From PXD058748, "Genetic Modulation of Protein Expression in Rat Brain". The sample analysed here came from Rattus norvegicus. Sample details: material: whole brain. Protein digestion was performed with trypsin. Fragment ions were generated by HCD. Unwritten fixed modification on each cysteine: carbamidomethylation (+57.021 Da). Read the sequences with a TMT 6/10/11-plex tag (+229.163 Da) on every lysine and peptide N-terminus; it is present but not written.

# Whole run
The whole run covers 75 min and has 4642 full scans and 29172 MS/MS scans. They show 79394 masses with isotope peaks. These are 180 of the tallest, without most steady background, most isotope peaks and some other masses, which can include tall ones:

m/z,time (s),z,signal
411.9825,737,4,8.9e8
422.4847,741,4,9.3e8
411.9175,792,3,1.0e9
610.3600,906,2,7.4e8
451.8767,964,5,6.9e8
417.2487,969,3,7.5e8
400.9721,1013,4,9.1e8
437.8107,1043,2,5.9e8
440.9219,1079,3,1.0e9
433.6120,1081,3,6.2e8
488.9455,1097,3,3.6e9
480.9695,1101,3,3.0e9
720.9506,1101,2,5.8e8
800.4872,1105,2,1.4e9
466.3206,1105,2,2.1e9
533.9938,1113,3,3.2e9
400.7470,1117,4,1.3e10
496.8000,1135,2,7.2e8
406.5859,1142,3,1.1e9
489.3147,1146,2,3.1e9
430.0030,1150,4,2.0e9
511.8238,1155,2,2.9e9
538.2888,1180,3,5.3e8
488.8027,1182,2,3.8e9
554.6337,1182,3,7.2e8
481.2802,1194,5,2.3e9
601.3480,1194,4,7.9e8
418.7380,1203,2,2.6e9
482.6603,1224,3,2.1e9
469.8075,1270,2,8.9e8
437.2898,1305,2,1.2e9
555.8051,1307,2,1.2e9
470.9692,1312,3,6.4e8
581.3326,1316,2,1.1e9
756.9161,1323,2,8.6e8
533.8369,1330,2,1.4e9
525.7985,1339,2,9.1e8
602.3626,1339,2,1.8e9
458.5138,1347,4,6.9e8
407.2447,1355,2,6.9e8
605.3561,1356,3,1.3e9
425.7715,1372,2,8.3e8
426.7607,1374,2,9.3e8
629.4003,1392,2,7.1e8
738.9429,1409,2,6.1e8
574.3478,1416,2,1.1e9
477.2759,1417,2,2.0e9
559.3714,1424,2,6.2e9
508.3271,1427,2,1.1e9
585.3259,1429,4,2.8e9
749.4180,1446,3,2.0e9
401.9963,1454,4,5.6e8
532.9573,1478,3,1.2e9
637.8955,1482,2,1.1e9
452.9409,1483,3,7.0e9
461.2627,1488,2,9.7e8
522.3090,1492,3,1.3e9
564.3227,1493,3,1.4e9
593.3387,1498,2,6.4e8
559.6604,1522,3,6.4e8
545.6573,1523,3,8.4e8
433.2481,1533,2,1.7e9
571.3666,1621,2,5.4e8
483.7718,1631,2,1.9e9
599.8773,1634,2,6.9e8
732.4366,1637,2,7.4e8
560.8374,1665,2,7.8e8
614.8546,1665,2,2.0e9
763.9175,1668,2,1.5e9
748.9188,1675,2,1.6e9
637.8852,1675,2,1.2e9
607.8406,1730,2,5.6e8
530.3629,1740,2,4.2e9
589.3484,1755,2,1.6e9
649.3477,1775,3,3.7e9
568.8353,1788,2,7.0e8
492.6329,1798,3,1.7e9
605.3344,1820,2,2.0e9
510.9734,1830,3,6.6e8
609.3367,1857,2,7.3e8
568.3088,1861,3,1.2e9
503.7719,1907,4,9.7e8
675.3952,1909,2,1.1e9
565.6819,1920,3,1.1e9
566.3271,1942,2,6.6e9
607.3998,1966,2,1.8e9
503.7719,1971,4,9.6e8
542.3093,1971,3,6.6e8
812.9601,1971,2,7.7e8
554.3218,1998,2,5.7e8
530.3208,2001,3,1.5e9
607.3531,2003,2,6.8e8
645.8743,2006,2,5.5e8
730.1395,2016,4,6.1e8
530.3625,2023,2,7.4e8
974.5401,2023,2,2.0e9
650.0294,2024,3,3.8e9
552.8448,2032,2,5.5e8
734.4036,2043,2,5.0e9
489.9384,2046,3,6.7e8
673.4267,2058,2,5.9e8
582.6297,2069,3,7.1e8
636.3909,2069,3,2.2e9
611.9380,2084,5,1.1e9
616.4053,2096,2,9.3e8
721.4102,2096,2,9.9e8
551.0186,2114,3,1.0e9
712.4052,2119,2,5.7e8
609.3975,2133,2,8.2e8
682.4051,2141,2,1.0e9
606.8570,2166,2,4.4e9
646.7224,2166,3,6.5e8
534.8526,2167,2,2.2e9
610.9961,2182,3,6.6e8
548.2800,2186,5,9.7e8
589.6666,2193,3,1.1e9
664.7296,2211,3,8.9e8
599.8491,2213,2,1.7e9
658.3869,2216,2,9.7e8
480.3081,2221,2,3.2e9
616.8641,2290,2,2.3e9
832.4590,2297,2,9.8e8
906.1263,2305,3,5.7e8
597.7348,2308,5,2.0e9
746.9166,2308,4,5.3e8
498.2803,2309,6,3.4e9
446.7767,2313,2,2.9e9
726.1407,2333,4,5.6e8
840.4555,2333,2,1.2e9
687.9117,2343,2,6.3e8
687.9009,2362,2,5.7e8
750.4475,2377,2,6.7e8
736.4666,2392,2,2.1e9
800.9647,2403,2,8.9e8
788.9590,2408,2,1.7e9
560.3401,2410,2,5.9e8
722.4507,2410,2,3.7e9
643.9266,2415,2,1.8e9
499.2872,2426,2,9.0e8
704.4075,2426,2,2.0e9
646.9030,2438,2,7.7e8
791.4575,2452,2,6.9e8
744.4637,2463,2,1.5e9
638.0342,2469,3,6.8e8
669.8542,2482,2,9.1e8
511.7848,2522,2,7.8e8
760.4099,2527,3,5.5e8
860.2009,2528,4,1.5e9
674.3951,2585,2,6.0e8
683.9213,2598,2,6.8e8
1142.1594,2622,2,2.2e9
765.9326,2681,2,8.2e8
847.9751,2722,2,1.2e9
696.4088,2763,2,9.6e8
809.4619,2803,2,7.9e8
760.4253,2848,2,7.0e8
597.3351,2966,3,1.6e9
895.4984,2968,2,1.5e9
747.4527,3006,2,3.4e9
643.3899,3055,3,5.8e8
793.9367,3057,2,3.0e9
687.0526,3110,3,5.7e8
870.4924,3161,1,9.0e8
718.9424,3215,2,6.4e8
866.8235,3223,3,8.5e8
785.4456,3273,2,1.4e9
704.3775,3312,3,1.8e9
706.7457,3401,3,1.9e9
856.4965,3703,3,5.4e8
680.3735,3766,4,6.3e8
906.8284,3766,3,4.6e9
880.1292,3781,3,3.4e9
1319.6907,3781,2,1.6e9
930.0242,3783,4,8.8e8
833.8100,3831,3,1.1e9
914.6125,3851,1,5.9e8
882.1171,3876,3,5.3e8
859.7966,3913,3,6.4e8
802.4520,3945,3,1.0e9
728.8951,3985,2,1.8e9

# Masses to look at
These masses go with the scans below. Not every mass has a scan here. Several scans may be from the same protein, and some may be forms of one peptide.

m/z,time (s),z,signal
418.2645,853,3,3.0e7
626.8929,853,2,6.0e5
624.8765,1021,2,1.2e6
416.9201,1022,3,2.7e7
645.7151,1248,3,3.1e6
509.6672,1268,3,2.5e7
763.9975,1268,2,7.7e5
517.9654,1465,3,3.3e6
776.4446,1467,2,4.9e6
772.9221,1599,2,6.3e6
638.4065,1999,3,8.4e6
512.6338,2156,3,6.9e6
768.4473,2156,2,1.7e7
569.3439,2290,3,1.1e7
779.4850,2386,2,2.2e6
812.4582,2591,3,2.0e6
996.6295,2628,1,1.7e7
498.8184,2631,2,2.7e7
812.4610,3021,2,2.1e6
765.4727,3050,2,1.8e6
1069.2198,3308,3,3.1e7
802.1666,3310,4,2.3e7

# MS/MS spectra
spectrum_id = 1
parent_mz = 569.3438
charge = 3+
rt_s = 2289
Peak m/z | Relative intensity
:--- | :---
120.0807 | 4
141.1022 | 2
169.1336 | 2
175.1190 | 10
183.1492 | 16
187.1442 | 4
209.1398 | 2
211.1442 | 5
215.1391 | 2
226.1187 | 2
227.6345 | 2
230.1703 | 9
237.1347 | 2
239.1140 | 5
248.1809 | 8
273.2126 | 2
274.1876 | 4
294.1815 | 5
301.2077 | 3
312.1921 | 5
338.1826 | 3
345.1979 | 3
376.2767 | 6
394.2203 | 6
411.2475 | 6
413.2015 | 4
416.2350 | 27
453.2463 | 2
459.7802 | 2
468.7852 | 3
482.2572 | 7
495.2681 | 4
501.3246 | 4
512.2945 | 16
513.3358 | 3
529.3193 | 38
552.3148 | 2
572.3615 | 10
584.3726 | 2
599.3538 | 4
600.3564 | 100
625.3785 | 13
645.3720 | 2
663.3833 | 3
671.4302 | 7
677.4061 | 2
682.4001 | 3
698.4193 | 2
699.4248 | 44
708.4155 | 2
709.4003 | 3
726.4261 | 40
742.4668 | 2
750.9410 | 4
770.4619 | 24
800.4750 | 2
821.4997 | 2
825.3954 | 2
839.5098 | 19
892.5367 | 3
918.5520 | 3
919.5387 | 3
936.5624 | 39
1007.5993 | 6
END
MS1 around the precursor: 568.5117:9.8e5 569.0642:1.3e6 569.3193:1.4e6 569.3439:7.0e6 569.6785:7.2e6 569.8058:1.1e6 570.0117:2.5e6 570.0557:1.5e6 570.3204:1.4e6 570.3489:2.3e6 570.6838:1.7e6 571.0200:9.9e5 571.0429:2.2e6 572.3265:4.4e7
Interpreted peaks:
mz,ion
175.1190,y1
183.1492,int PL-28
187.1442,int LT-28
209.1398,int HV-28
211.1442,int PL
215.1391,int LT
230.1703,intact tag
237.1347,int HV
239.1140,int TH
273.2126,a1
274.1876,y2
294.1815,int PLT-18
301.2077,b1
312.1921,int PLT
338.1826,int THV
394.2203,y3-17
411.2475,y3
416.2350,b2
453.2463,int TITH
459.7802,y8-18^2
468.7852,y8^2
495.2681,y4-17
501.3246,a3
512.2945,y4
529.3193,b3
572.3615,a4
600.3564,b4
625.3785,y5
663.3833,int PLTITH
671.4302,a5
699.4248,b5
708.4155,y6-18
709.4003,y6-17
726.4261,y6
742.4668,a6
770.4619,b6
821.4997,y7-18
839.5098,y7
918.5520,y8-18
919.5387,y8-17
936.5624,y8
1007.5993,y9
Possible peptides:
1. ADLAVAPLTITHVR, probability 0.99
From: Glutamate receptor ionotropic, kainate 3 (Grik3, P42264)

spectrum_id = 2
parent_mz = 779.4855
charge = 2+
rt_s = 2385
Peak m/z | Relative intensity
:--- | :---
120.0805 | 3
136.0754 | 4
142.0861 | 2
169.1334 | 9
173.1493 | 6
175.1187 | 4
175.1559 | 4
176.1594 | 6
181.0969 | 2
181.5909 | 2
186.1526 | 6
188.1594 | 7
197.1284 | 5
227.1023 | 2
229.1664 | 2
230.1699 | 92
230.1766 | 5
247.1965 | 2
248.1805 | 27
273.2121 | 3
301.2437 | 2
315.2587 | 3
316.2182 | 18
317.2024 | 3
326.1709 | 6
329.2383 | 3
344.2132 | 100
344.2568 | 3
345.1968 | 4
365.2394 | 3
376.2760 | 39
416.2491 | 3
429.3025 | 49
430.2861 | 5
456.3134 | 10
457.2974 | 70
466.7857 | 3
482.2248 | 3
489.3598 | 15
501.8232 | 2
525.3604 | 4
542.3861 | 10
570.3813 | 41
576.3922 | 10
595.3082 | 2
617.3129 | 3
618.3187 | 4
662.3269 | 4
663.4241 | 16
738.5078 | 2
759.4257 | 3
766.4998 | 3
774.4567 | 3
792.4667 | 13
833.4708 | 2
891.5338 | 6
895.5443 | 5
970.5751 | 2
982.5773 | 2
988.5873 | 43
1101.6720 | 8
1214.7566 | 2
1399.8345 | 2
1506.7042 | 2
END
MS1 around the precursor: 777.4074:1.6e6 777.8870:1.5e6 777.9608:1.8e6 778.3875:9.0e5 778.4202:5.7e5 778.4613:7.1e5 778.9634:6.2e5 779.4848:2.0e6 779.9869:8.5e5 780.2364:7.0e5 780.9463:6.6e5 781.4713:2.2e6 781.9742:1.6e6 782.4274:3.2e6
Interpreted peaks:
mz,ion
169.1334,int PV-28
197.1284,int PV
230.1699,intact tag
316.2182,a1
326.1709,int PVE
344.2132,b1
376.2760,y1
429.3025,a2
457.2974,b2
489.3598,y2
542.3861,a3
570.3813,b3
576.3922,y3
663.4241,y4
738.5078,a5
766.4998,b5
774.4567,y5-18
792.4667,y5
891.5338,y6
895.5443,b6
970.5751,y7-18
982.5773,b7
988.5873,y7
1101.6720,y8
1214.7566,y9
Possible peptides:
1. NILPVESSLK, probability 0.99
From: Myocardin related transcription factor A (Mrtfa, A0A0G2JXC5)

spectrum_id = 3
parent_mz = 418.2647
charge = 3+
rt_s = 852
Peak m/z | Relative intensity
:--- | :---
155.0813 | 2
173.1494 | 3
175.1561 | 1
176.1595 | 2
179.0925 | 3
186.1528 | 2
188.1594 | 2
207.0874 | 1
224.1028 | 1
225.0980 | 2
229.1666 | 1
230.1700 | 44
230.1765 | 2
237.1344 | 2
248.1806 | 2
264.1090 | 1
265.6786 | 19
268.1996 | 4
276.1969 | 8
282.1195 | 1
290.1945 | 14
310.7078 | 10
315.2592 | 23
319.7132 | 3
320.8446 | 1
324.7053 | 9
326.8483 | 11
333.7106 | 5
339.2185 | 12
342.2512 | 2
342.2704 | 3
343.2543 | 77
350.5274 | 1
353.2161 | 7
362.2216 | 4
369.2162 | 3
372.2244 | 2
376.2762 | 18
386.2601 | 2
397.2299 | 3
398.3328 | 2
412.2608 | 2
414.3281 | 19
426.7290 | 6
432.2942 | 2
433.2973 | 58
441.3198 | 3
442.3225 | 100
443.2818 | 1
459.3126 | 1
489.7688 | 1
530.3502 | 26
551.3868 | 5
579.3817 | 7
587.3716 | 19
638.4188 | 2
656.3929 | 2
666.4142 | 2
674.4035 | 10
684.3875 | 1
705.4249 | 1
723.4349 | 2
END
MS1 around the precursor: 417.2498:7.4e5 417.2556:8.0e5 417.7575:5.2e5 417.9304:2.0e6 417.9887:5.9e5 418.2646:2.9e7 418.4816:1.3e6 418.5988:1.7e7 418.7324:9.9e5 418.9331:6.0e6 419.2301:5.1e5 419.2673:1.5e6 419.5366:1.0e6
Interpreted peaks:
mz,ion
155.0813,int GP
207.0874,int HS-18
225.0980,int HS
230.1700,intact tag
237.1344,int VH
264.1090,int HSG-18
265.6786,y3^2
282.1195,int HSG
290.1945,b3^2
315.2592,a1
324.7053,b4-18^2
333.7106,b4^2
343.2543,b1
353.2161,b5-18^2
362.2216,b5^2
376.2762,y1
397.2299,y6-18^2
412.2608,prec-18^3
414.3281,a2
433.2973,y2
442.3225,b2
530.3502,y3
551.3868,a3
579.3817,b3
587.3716,y4
638.4188,a4
656.3929,y5-18
666.4142,b4
674.4035,y5
705.4249,b5-18
723.4349,b5
Possible peptides:
1. LVHSGPGK, probability 0.99
From: Beta-1-syntrophin (Sntb1, A6HRH8)

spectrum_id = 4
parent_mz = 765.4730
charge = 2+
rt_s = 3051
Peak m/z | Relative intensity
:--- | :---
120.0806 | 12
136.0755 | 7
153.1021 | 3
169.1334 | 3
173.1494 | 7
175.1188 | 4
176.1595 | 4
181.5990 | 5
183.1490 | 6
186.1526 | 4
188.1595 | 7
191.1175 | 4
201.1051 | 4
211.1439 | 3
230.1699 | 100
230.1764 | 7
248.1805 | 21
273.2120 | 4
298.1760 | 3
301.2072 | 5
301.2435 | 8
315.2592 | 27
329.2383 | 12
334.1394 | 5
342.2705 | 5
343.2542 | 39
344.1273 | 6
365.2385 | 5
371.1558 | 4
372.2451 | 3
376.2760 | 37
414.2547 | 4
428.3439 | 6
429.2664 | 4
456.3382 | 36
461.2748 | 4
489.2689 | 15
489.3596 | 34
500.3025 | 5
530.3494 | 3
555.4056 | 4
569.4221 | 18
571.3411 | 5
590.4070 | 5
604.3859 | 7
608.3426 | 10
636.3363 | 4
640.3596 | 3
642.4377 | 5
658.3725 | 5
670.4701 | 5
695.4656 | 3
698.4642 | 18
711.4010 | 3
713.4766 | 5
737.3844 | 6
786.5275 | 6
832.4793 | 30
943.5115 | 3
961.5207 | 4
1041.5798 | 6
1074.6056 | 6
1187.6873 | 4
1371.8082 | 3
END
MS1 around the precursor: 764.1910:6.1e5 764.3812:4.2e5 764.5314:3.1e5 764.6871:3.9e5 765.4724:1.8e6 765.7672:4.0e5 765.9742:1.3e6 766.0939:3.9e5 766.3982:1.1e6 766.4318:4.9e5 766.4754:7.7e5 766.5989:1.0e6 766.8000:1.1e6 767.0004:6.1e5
Interpreted peaks:
mz,ion
230.1699,intact tag
315.2592,a1
343.2542,b1
344.1273,int PMD
376.2760,y1
428.3439,a2
456.3382,b2
489.3596,y2
569.4221,b3
604.3859,y3
670.4701,a4
698.4642,b4
832.4793,y5
943.5115,y6-18
961.5207,y6
1041.5798,b7
1074.6056,y7
1187.6873,y8
Possible peptides:
1. IILEPMDLK, probability 0.99
From: Protein polybromo-1 (rCG_42310, A6KG07)

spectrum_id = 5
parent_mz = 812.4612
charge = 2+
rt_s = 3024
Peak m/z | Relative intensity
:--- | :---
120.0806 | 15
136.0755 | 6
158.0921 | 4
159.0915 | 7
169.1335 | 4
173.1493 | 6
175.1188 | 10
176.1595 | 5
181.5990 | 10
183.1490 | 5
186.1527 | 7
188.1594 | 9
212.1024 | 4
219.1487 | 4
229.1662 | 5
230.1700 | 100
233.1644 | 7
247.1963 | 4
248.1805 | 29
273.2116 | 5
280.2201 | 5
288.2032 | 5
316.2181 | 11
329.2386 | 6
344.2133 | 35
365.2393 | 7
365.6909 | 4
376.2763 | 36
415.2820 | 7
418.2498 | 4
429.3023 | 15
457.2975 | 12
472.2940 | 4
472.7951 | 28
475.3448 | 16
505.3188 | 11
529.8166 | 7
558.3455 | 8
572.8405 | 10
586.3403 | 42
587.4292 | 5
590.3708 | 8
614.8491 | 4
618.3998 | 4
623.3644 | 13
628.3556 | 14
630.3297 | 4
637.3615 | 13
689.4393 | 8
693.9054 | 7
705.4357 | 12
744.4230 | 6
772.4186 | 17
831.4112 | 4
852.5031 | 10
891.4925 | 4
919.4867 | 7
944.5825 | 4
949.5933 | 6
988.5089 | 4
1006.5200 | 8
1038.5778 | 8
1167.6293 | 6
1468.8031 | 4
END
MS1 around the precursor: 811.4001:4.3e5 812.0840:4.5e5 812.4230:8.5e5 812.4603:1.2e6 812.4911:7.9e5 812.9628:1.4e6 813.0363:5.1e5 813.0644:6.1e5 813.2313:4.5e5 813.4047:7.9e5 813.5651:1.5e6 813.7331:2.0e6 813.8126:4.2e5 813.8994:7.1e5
Interpreted peaks:
mz,ion
120.0806,F immonium
159.0915,W immonium
230.1700,intact tag
316.2181,a1
344.2133,b1
376.2763,y1
429.3023,a2
457.2975,b2
505.3188,y2
558.3455,a3
586.3403,b3
618.3998,y3
705.4357,y4
744.4230,a4
772.4186,b4
852.5031,y5
891.4925,a5
919.4867,b5
988.5089,b6-18
1006.5200,b6
1038.5778,y6
1167.6293,y7
Possible peptides:
1. NIEWFSIEK, probability 0.99
From: Decapping mRNA 2 (Dcp2, A0A096MK19)

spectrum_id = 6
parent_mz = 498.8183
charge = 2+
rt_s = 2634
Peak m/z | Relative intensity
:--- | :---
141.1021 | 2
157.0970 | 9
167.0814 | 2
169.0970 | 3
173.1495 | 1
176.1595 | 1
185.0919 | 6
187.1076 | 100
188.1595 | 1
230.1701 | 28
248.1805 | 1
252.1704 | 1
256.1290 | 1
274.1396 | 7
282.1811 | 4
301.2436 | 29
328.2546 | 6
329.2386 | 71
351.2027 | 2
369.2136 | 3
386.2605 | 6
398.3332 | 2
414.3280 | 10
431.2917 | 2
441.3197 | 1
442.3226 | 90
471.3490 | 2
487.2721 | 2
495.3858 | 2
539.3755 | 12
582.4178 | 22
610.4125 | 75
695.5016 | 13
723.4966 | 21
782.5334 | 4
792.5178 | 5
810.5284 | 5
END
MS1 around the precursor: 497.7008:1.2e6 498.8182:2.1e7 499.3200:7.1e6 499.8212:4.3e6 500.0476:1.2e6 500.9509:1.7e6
Interpreted peaks:
mz,ion
157.0970,int SP-28
167.0814,int SP-18
169.0970,y2-18
185.0919,int SP
187.1076,y2
230.1701,intact tag
256.1290,y3-18
274.1396,y3
282.1811,int LPA
301.2436,a1
329.2386,b1
369.2136,y4-18
414.3280,a2
442.3226,b2
539.3755,b3
582.4178,a4
610.4125,b4
695.5016,a5
723.4966,b5
782.5334,a6
792.5178,b6-18
810.5284,b6
Possible peptides:
1. VLPALSPA, probability 0.99
From: Fumarylacetoacetase (Fah, P25093)

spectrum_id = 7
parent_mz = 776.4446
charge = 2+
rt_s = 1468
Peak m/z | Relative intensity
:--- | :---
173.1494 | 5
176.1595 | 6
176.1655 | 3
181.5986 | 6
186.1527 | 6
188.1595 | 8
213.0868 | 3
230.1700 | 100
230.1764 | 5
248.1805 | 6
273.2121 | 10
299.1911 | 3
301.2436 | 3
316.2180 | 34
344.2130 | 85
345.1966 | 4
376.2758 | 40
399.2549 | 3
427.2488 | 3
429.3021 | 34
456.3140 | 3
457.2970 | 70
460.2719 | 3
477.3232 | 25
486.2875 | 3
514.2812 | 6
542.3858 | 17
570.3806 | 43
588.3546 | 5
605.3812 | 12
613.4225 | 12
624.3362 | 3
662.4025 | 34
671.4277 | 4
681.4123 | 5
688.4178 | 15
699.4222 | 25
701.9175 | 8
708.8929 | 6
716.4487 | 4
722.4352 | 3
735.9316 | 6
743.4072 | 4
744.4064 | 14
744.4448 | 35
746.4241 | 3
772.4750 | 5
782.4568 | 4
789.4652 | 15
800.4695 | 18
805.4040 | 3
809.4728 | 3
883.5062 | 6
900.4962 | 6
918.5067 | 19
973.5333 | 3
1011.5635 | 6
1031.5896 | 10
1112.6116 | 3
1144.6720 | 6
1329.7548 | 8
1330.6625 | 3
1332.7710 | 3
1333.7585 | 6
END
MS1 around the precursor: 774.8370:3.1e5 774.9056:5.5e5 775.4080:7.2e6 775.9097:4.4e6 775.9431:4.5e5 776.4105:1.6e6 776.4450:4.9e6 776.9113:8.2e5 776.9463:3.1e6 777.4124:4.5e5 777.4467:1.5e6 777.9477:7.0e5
Interpreted peaks:
mz,ion
230.1700,intact tag
316.2180,a1
344.2130,b1
376.2758,y1
429.3021,a2
457.2970,b2
477.3232,y2
542.3858,a3
570.3806,b3
588.3546,y3-17
605.3812,y3
671.4277,a4
681.4123,b4-18
688.4178,y4-64
699.4222,b4
744.4448,prec-64^2
772.4750,a5
782.4568,b5-18
789.4652,y5-64
800.4695,b5
883.5062,b6-64
918.5067,y6-64
1011.5635,b7-64
1031.5896,y7-64
1112.6116,b8-64
1144.6720,y8-64
Possible peptides:
1. NLIETM[Oxidation]QTK, probability 0.99
From: Trifunctional purine biosynthetic protein adenosine-3 (Gart, A6JLG8)

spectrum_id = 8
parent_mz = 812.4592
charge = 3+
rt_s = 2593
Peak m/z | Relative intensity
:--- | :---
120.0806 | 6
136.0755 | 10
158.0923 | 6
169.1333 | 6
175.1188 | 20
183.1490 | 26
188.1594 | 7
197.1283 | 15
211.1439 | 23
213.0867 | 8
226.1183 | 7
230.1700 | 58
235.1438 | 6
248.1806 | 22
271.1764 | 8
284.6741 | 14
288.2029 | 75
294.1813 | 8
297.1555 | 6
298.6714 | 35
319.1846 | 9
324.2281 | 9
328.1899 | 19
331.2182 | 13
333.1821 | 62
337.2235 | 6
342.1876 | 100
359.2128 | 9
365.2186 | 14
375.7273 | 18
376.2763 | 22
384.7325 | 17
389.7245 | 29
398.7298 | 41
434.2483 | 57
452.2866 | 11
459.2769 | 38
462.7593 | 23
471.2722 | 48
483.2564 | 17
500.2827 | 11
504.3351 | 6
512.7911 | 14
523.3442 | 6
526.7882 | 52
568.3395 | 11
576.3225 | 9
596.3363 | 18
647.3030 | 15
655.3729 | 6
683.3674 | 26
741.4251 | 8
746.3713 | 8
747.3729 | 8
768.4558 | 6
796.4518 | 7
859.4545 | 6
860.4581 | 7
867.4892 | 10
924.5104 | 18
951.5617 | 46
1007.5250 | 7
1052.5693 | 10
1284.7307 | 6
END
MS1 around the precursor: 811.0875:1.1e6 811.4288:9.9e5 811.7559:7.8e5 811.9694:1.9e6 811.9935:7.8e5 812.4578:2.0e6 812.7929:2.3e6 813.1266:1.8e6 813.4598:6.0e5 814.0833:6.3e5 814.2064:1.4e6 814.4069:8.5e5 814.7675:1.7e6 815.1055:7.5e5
Interpreted peaks:
mz,ion
136.0755,Y immonium
158.0923,y1-17
169.1333,int VP-28
175.1188,y1
183.1490,int PL-28
197.1283,int VP
211.1439,int PL
213.0867,int PD
226.1183,int QP
230.1700,intact tag
271.1764,y2-17
288.2029,y2
298.6714,b3^2
324.2281,int PLI
331.2182,b1
333.1821,b4-18^2
342.1876,b4^2
389.7245,b5-18^2
398.7298,b5^2
434.2483,b6^2
452.2866,int PLIQ
459.2769,b2
462.7593,b7^2
483.2564,y4-17
500.2827,y4
526.7882,b8^2
568.3395,a3
576.3225,b9^2
596.3363,b3
655.3729,a4
683.3674,b4
741.4251,y6
768.4558,a5
796.4518,b5
867.4892,b6
924.5104,b7
951.5617,y8
1052.5693,b8
1284.7307,y11
Possible peptides:
1. TQHSLAGQVYAVPLIQPDLR, probability 0.99
From: WASH complex subunit 1 (Washc1, B2RYF7)

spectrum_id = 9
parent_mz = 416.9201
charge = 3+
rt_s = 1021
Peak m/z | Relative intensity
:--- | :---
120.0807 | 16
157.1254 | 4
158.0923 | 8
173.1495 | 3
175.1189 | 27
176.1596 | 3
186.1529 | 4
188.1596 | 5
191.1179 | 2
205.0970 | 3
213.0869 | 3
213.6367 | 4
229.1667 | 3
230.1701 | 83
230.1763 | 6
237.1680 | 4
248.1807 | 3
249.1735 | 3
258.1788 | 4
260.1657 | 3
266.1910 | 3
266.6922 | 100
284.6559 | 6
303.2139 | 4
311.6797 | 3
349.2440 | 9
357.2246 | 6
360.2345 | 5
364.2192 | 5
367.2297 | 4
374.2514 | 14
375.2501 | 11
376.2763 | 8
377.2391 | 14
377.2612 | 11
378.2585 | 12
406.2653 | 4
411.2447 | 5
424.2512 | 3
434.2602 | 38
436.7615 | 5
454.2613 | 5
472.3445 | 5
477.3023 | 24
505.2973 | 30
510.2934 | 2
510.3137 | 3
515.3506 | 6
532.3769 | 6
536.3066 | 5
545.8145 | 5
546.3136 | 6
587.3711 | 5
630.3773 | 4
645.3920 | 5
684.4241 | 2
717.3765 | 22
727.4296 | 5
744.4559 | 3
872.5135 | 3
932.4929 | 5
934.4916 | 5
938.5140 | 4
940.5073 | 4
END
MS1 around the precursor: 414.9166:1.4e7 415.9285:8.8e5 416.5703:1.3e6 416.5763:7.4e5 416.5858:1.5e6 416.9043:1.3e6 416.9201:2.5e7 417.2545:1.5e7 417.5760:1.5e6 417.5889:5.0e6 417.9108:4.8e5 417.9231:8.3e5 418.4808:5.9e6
Interpreted peaks:
mz,ion
120.0807,F immonium
158.0923,y1-17
175.1189,y1
213.0869,int PD
230.1701,intact tag
258.1788,y2-17^2
266.6922,y2^2
349.2440,a1
364.2192,y4-17^2
377.2391,b1
406.2653,a2
411.2447,prec-17^3
434.2602,b2
436.7615,y6^2
477.3023,a3
505.2973,b3
515.3506,y2-17
532.3769,y2
630.3773,y3-17
717.3765,b5
727.4296,y4-17
744.4559,y4
872.5135,y6
Possible peptides:
1. FGAPDKR, probability 0.95
From: Protein PRRC2A (Prrc2a, Q6MG48)

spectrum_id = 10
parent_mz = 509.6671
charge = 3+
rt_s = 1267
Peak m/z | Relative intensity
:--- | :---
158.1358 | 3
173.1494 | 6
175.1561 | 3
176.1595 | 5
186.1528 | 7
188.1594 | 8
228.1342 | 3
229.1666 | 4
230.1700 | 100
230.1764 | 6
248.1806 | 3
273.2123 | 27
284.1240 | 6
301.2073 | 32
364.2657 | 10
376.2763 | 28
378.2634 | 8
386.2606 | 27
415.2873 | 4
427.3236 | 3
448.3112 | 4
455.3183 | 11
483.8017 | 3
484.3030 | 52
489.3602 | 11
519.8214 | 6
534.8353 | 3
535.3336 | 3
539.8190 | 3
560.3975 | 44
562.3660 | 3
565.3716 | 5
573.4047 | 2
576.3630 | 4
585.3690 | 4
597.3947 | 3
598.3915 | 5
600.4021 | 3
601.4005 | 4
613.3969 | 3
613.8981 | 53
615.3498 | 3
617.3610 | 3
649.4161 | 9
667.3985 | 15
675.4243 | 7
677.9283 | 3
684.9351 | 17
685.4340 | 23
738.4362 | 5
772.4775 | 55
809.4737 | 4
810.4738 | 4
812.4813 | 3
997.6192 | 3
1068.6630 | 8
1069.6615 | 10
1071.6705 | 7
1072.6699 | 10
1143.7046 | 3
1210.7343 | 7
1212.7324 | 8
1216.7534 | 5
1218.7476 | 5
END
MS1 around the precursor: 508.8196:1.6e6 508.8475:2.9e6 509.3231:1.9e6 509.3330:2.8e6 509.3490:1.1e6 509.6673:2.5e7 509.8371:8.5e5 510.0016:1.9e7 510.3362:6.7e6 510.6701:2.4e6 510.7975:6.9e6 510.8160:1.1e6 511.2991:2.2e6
Interpreted peaks:
mz,ion
230.1700,intact tag
273.2123,a1
284.1240,int PDA
301.2073,b1
376.2763,y1
378.2634,b3^2
427.3236,int PK-28
455.3183,int PK
484.3030,b5^2
489.3602,y2
519.8214,b6^2
560.3975,y3
565.3716,y6^2
576.3630,b7^2
613.8981,y7^2
667.3985,int PKPD
675.4243,y4
738.4362,int PKPDA
772.4775,y5
Possible peptides:
1. APKPDALK, probability 0.99
From: Protein PRRC2A (Prrc2a, Q6MG48)

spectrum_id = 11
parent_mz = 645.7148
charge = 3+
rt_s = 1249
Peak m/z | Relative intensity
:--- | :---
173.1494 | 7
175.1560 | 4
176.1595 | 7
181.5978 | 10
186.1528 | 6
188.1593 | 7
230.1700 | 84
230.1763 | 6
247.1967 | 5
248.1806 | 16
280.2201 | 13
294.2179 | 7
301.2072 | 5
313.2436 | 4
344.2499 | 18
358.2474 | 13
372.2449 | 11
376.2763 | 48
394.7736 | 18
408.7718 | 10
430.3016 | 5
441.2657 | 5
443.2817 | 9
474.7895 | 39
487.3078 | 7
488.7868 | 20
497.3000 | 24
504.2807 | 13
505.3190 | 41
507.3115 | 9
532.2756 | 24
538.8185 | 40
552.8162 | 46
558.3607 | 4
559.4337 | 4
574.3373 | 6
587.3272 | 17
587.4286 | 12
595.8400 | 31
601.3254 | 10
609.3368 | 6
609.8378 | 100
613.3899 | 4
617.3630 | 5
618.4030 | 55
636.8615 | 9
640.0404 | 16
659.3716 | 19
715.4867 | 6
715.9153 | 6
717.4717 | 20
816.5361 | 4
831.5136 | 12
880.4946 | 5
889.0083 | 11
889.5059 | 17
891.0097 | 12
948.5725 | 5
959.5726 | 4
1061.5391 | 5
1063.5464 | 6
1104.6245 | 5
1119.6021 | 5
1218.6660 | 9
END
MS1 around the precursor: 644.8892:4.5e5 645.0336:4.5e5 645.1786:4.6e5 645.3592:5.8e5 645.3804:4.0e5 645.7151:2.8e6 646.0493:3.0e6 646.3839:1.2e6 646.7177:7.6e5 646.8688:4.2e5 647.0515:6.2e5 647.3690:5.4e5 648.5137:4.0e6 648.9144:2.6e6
Interpreted peaks:
mz,ion
230.1700,intact tag
294.2179,b1^2
358.2474,b2^2
376.2763,y1
408.7718,b3^2
487.3078,y2-18
488.7868,b4^2
505.3190,y2
552.8162,b5^2
559.4337,a1
587.4286,b1
601.3254,b6-17^2
609.8378,b6^2
618.4030,y3
640.0404,prec-17^3
659.3716,b7^2
715.4867,b2
715.9153,b8^2
717.4717,y4
816.5361,b3
831.5136,y5
959.5726,y6
1104.6245,b5
1119.6021,y7
1218.6660,b6
Possible peptides:
1. KQTCQNVLEK, probability 0.99
From: Unconventional myosin-Va (Myo5a, Q9QYF3)

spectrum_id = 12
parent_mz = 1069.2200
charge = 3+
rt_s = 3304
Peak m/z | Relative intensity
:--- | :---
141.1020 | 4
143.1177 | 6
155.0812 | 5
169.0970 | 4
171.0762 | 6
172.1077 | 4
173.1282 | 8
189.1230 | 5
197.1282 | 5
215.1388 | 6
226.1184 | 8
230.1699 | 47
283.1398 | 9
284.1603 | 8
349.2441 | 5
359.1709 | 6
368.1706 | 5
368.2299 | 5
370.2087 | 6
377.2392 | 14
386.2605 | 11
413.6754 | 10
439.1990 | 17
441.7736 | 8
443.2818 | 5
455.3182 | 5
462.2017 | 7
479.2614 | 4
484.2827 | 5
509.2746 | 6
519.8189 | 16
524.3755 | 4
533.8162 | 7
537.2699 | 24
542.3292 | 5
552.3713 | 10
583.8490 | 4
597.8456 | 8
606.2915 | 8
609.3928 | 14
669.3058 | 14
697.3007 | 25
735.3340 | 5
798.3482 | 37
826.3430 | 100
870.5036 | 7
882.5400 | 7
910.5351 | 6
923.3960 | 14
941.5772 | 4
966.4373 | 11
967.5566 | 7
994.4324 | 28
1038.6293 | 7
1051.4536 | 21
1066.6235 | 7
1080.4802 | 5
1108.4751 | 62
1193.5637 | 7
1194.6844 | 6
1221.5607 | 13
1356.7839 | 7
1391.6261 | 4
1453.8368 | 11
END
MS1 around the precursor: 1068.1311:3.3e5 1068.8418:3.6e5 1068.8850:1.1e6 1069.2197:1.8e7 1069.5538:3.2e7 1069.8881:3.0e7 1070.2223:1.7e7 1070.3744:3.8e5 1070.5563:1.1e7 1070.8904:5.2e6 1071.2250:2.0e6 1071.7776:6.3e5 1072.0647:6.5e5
Interpreted peaks:
mz,ion
141.1020,int PA-28
155.0812,int GP
169.0970,int PA
189.1230,y2
197.1282,int LT-18
215.1388,int LT
226.1184,int PAG
230.1699,intact tag
283.1398,int PAGG
349.2441,a1
359.1709,int GPGF
370.2087,y4-18
377.2392,b1
455.3182,int PK
509.2746,a2
537.2699,b2
552.3713,int PPK
609.3928,int PPKG
669.3058,a3
697.3007,b3
798.3482,a4
826.3430,b4
923.3960,b5
966.4373,a6
994.4324,b6
1051.4536,b7
1080.4802,a8
1108.4751,b8
1193.5637,a9
1221.5607,b9
1356.7839,y12
1391.6261,b11-18
1453.8368,y13
Possible peptides:
1. FCCEPAGGLTSLTEPPKGPGFGVQAGL, probability 0.90
From: NADH dehydrogenase [ubiquinone] flavoprotein 2, mitochondrial (Ndufv2, P19234)

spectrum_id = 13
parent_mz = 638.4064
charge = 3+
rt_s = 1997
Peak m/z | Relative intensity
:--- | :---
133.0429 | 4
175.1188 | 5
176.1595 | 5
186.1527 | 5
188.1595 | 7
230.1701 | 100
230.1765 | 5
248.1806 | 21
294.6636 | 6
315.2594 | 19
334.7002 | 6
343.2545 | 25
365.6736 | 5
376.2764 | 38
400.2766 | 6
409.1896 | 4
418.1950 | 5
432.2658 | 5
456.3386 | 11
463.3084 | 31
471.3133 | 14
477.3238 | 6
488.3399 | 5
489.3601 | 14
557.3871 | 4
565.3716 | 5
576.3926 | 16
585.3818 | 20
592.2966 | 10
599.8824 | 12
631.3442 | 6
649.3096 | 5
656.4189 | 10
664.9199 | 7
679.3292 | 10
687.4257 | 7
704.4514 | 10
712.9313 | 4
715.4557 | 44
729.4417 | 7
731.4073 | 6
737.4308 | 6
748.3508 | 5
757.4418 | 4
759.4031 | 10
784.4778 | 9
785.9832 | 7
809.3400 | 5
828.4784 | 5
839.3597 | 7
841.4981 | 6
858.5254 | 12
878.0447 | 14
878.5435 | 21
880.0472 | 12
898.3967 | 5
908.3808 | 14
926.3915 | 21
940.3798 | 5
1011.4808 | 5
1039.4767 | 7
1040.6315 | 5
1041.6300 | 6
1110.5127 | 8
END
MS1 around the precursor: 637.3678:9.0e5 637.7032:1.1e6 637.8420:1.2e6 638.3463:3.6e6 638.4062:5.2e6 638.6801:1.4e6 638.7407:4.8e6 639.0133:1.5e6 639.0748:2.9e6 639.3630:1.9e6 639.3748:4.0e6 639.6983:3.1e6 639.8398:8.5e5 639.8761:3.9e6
Interpreted peaks:
mz,ion
230.1701,intact tag
315.2594,a1
343.2545,b1
376.2764,y1
456.3386,b2
489.3601,y2
557.3871,a3
565.3716,y6^2
585.3818,b3
599.8824,b7^2
656.4189,b4
664.9199,y8^2
712.9313,b9^2
715.4557,y4
729.4417,y9^2
784.4778,b5
785.9832,y10^2
841.4981,b6
Possible peptides:
1. LLEAQGKPELK, probability 0.99
From: p53 and DNA damage-regulated protein 1 (Pdrg1, Q642A0)
Looks chimeric with: TTCSCSLAVQLSK (3+, m/z 638.35): b2 432.2658, y2 463.3084, y3 576.3926, b3 592.2966, b4 679.3292, y4 704.4514, b5 839.3597, b6 926.3915, b7 1039.4767, b8 1110.5127

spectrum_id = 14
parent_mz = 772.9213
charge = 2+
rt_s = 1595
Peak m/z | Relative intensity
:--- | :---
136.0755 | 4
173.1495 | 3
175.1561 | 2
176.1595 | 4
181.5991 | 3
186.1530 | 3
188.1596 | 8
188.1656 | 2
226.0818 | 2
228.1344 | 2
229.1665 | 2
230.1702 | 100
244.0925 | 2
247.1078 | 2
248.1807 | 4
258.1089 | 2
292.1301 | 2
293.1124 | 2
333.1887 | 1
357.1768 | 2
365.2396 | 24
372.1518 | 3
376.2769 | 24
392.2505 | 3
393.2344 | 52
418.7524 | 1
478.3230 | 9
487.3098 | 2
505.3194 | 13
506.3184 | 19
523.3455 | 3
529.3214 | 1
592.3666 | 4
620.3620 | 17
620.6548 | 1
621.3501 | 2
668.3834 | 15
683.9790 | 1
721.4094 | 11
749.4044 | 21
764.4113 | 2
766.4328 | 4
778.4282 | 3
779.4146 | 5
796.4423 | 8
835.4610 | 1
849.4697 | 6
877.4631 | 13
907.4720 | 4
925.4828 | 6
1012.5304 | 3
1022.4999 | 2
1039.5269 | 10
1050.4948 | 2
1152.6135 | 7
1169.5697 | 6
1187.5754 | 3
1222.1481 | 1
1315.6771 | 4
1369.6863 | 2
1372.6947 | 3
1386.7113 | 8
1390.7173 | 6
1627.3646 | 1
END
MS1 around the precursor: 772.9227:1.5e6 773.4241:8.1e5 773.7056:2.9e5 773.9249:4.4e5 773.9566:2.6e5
Interpreted peaks:
mz,ion
136.0755,Y immonium
226.0818,int NE-18
228.1344,int IN
230.1702,intact tag
244.0925,int NE
258.1089,int EQ
292.1301,int QY
293.1124,int YE
357.1768,int INE
365.2396,a1
372.1518,int NEQ
376.2769,y1
393.2344,b1
478.3230,a2
487.3098,y2-18
505.3194,y2
506.3184,b2
592.3666,a3
620.3620,b3
668.3834,y3
721.4094,a4
749.4044,b4
764.4113,prec-17^2
778.4282,y4-18
779.4146,y4-17
796.4423,y4
849.4697,a5
877.4631,b5
907.4720,y5-18
925.4828,y5
1039.5269,y6
1152.6135,y7
1169.5697,b7
Possible peptides:
1. YINEQYEK, probability 0.99
From: Neuronal-specific septin-3 (Septin3, Q9WU34)

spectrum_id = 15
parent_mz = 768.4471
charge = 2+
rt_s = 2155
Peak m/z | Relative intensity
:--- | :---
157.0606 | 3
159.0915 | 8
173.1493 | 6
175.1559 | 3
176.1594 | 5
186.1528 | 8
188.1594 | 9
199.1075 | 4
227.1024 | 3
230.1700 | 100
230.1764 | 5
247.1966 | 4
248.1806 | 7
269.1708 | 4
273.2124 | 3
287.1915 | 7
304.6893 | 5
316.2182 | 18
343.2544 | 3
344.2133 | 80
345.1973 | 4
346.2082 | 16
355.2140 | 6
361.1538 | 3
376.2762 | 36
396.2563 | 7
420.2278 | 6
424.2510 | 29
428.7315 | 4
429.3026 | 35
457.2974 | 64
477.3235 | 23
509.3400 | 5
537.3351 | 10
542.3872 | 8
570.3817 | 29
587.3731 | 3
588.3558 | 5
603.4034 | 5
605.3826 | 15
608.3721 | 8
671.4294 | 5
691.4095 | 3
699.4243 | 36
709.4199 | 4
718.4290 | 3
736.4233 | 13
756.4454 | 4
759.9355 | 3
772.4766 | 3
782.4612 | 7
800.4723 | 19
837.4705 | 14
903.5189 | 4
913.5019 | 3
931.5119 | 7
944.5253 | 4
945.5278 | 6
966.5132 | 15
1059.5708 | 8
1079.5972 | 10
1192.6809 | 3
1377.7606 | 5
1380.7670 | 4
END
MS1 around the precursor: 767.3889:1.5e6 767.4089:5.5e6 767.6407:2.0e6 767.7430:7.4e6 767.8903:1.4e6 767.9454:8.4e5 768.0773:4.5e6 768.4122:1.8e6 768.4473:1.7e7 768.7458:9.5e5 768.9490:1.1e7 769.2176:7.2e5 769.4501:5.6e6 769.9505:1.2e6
Against scan 7, the neutral mass is about 16.00 Da lighter. The peaks in common include scan 7's b1, b2, b3, b4, b5, y1, y2 and y3.
Interpreted peaks:
mz,ion
230.1700,intact tag
316.2182,a1
344.2133,b1
361.1538,int TMQ
376.2762,y1
429.3026,a2
457.2974,b2
477.3235,y2
542.3872,a3
570.3817,b3
587.3731,y3-18
588.3558,y3-17
605.3826,y3
671.4294,a4
699.4243,b4
736.4233,y4
759.9355,prec-17^2
772.4766,a5
782.4612,b5-18
800.4723,b5
837.4705,y5
903.5189,a6
913.5019,b6-18
931.5119,b6
966.5132,y6
1059.5708,b7
1079.5972,y7
1192.6809,y8
Possible peptides:
1. NLIETMQTK, probability 0.99
From: Trifunctional purine biosynthetic protein adenosine-3 (Gart, A6JLG8)
Looks chimeric with: GHIATM[Oxidation]LNSWPEDNIK (3+, m/z 767.41): b2 424.2510, b3 537.3351, y3 603.4034, b4 608.3721, b5 709.4199, y4 718.4290, y6 944.5253

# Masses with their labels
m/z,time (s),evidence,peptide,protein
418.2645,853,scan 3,LVHSGPGK,Sntb1
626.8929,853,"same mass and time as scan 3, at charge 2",LVHSGPGK,Sntb1
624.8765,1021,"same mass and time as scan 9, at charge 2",FGAPDKR,Prrc2a
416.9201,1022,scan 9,FGAPDKR,Prrc2a
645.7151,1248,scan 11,KQTCQNVLEK,Myo5a
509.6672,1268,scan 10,APKPDALK,Prrc2a
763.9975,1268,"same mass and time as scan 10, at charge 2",APKPDALK,Prrc2a
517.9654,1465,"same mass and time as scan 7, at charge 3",NLIETM[Oxidation]QTK,Gart
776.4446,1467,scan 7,NLIETM[Oxidation]QTK,Gart
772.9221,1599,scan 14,YINEQYEK,Septin3
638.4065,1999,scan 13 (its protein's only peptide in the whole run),LLEAQGKPELK,Pdrg1 (rests on one peptide)
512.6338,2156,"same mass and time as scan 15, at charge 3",NLIETMQTK,Gart
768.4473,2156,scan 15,NLIETMQTK,Gart
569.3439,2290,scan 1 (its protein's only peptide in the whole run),ADLAVAPLTITHVR,Grik3 (rests on one peptide)
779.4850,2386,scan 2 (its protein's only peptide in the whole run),NILPVESSLK,Mrtfa (rests on one peptide)
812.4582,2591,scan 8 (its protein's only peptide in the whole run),TQHSLAGQVYAVPLIQPDLR,Washc1 (rests on one peptide)
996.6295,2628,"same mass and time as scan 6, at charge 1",VLPALSPA,Fah
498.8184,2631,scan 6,VLPALSPA,Fah
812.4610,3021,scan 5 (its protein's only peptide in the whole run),NIEWFSIEK,Dcp2 (rests on one peptide)
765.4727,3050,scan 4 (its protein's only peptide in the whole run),IILEPMDLK,Protein polybromo-1 (A6KG07) (rests on one peptide)
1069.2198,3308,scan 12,FCCEPAGGLTSLTEPPKGPGFGVQAGL,Ndufv2
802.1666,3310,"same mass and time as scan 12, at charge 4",FCCEPAGGLTSLTEPPKGPGFGVQAGL,Ndufv2

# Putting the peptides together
- Scans 9 and 10: 2 peptides of Protein PRRC2A (Prrc2a, Q6MG48). These scans cover residues 496-502 and 982-989 of its 2161 residues.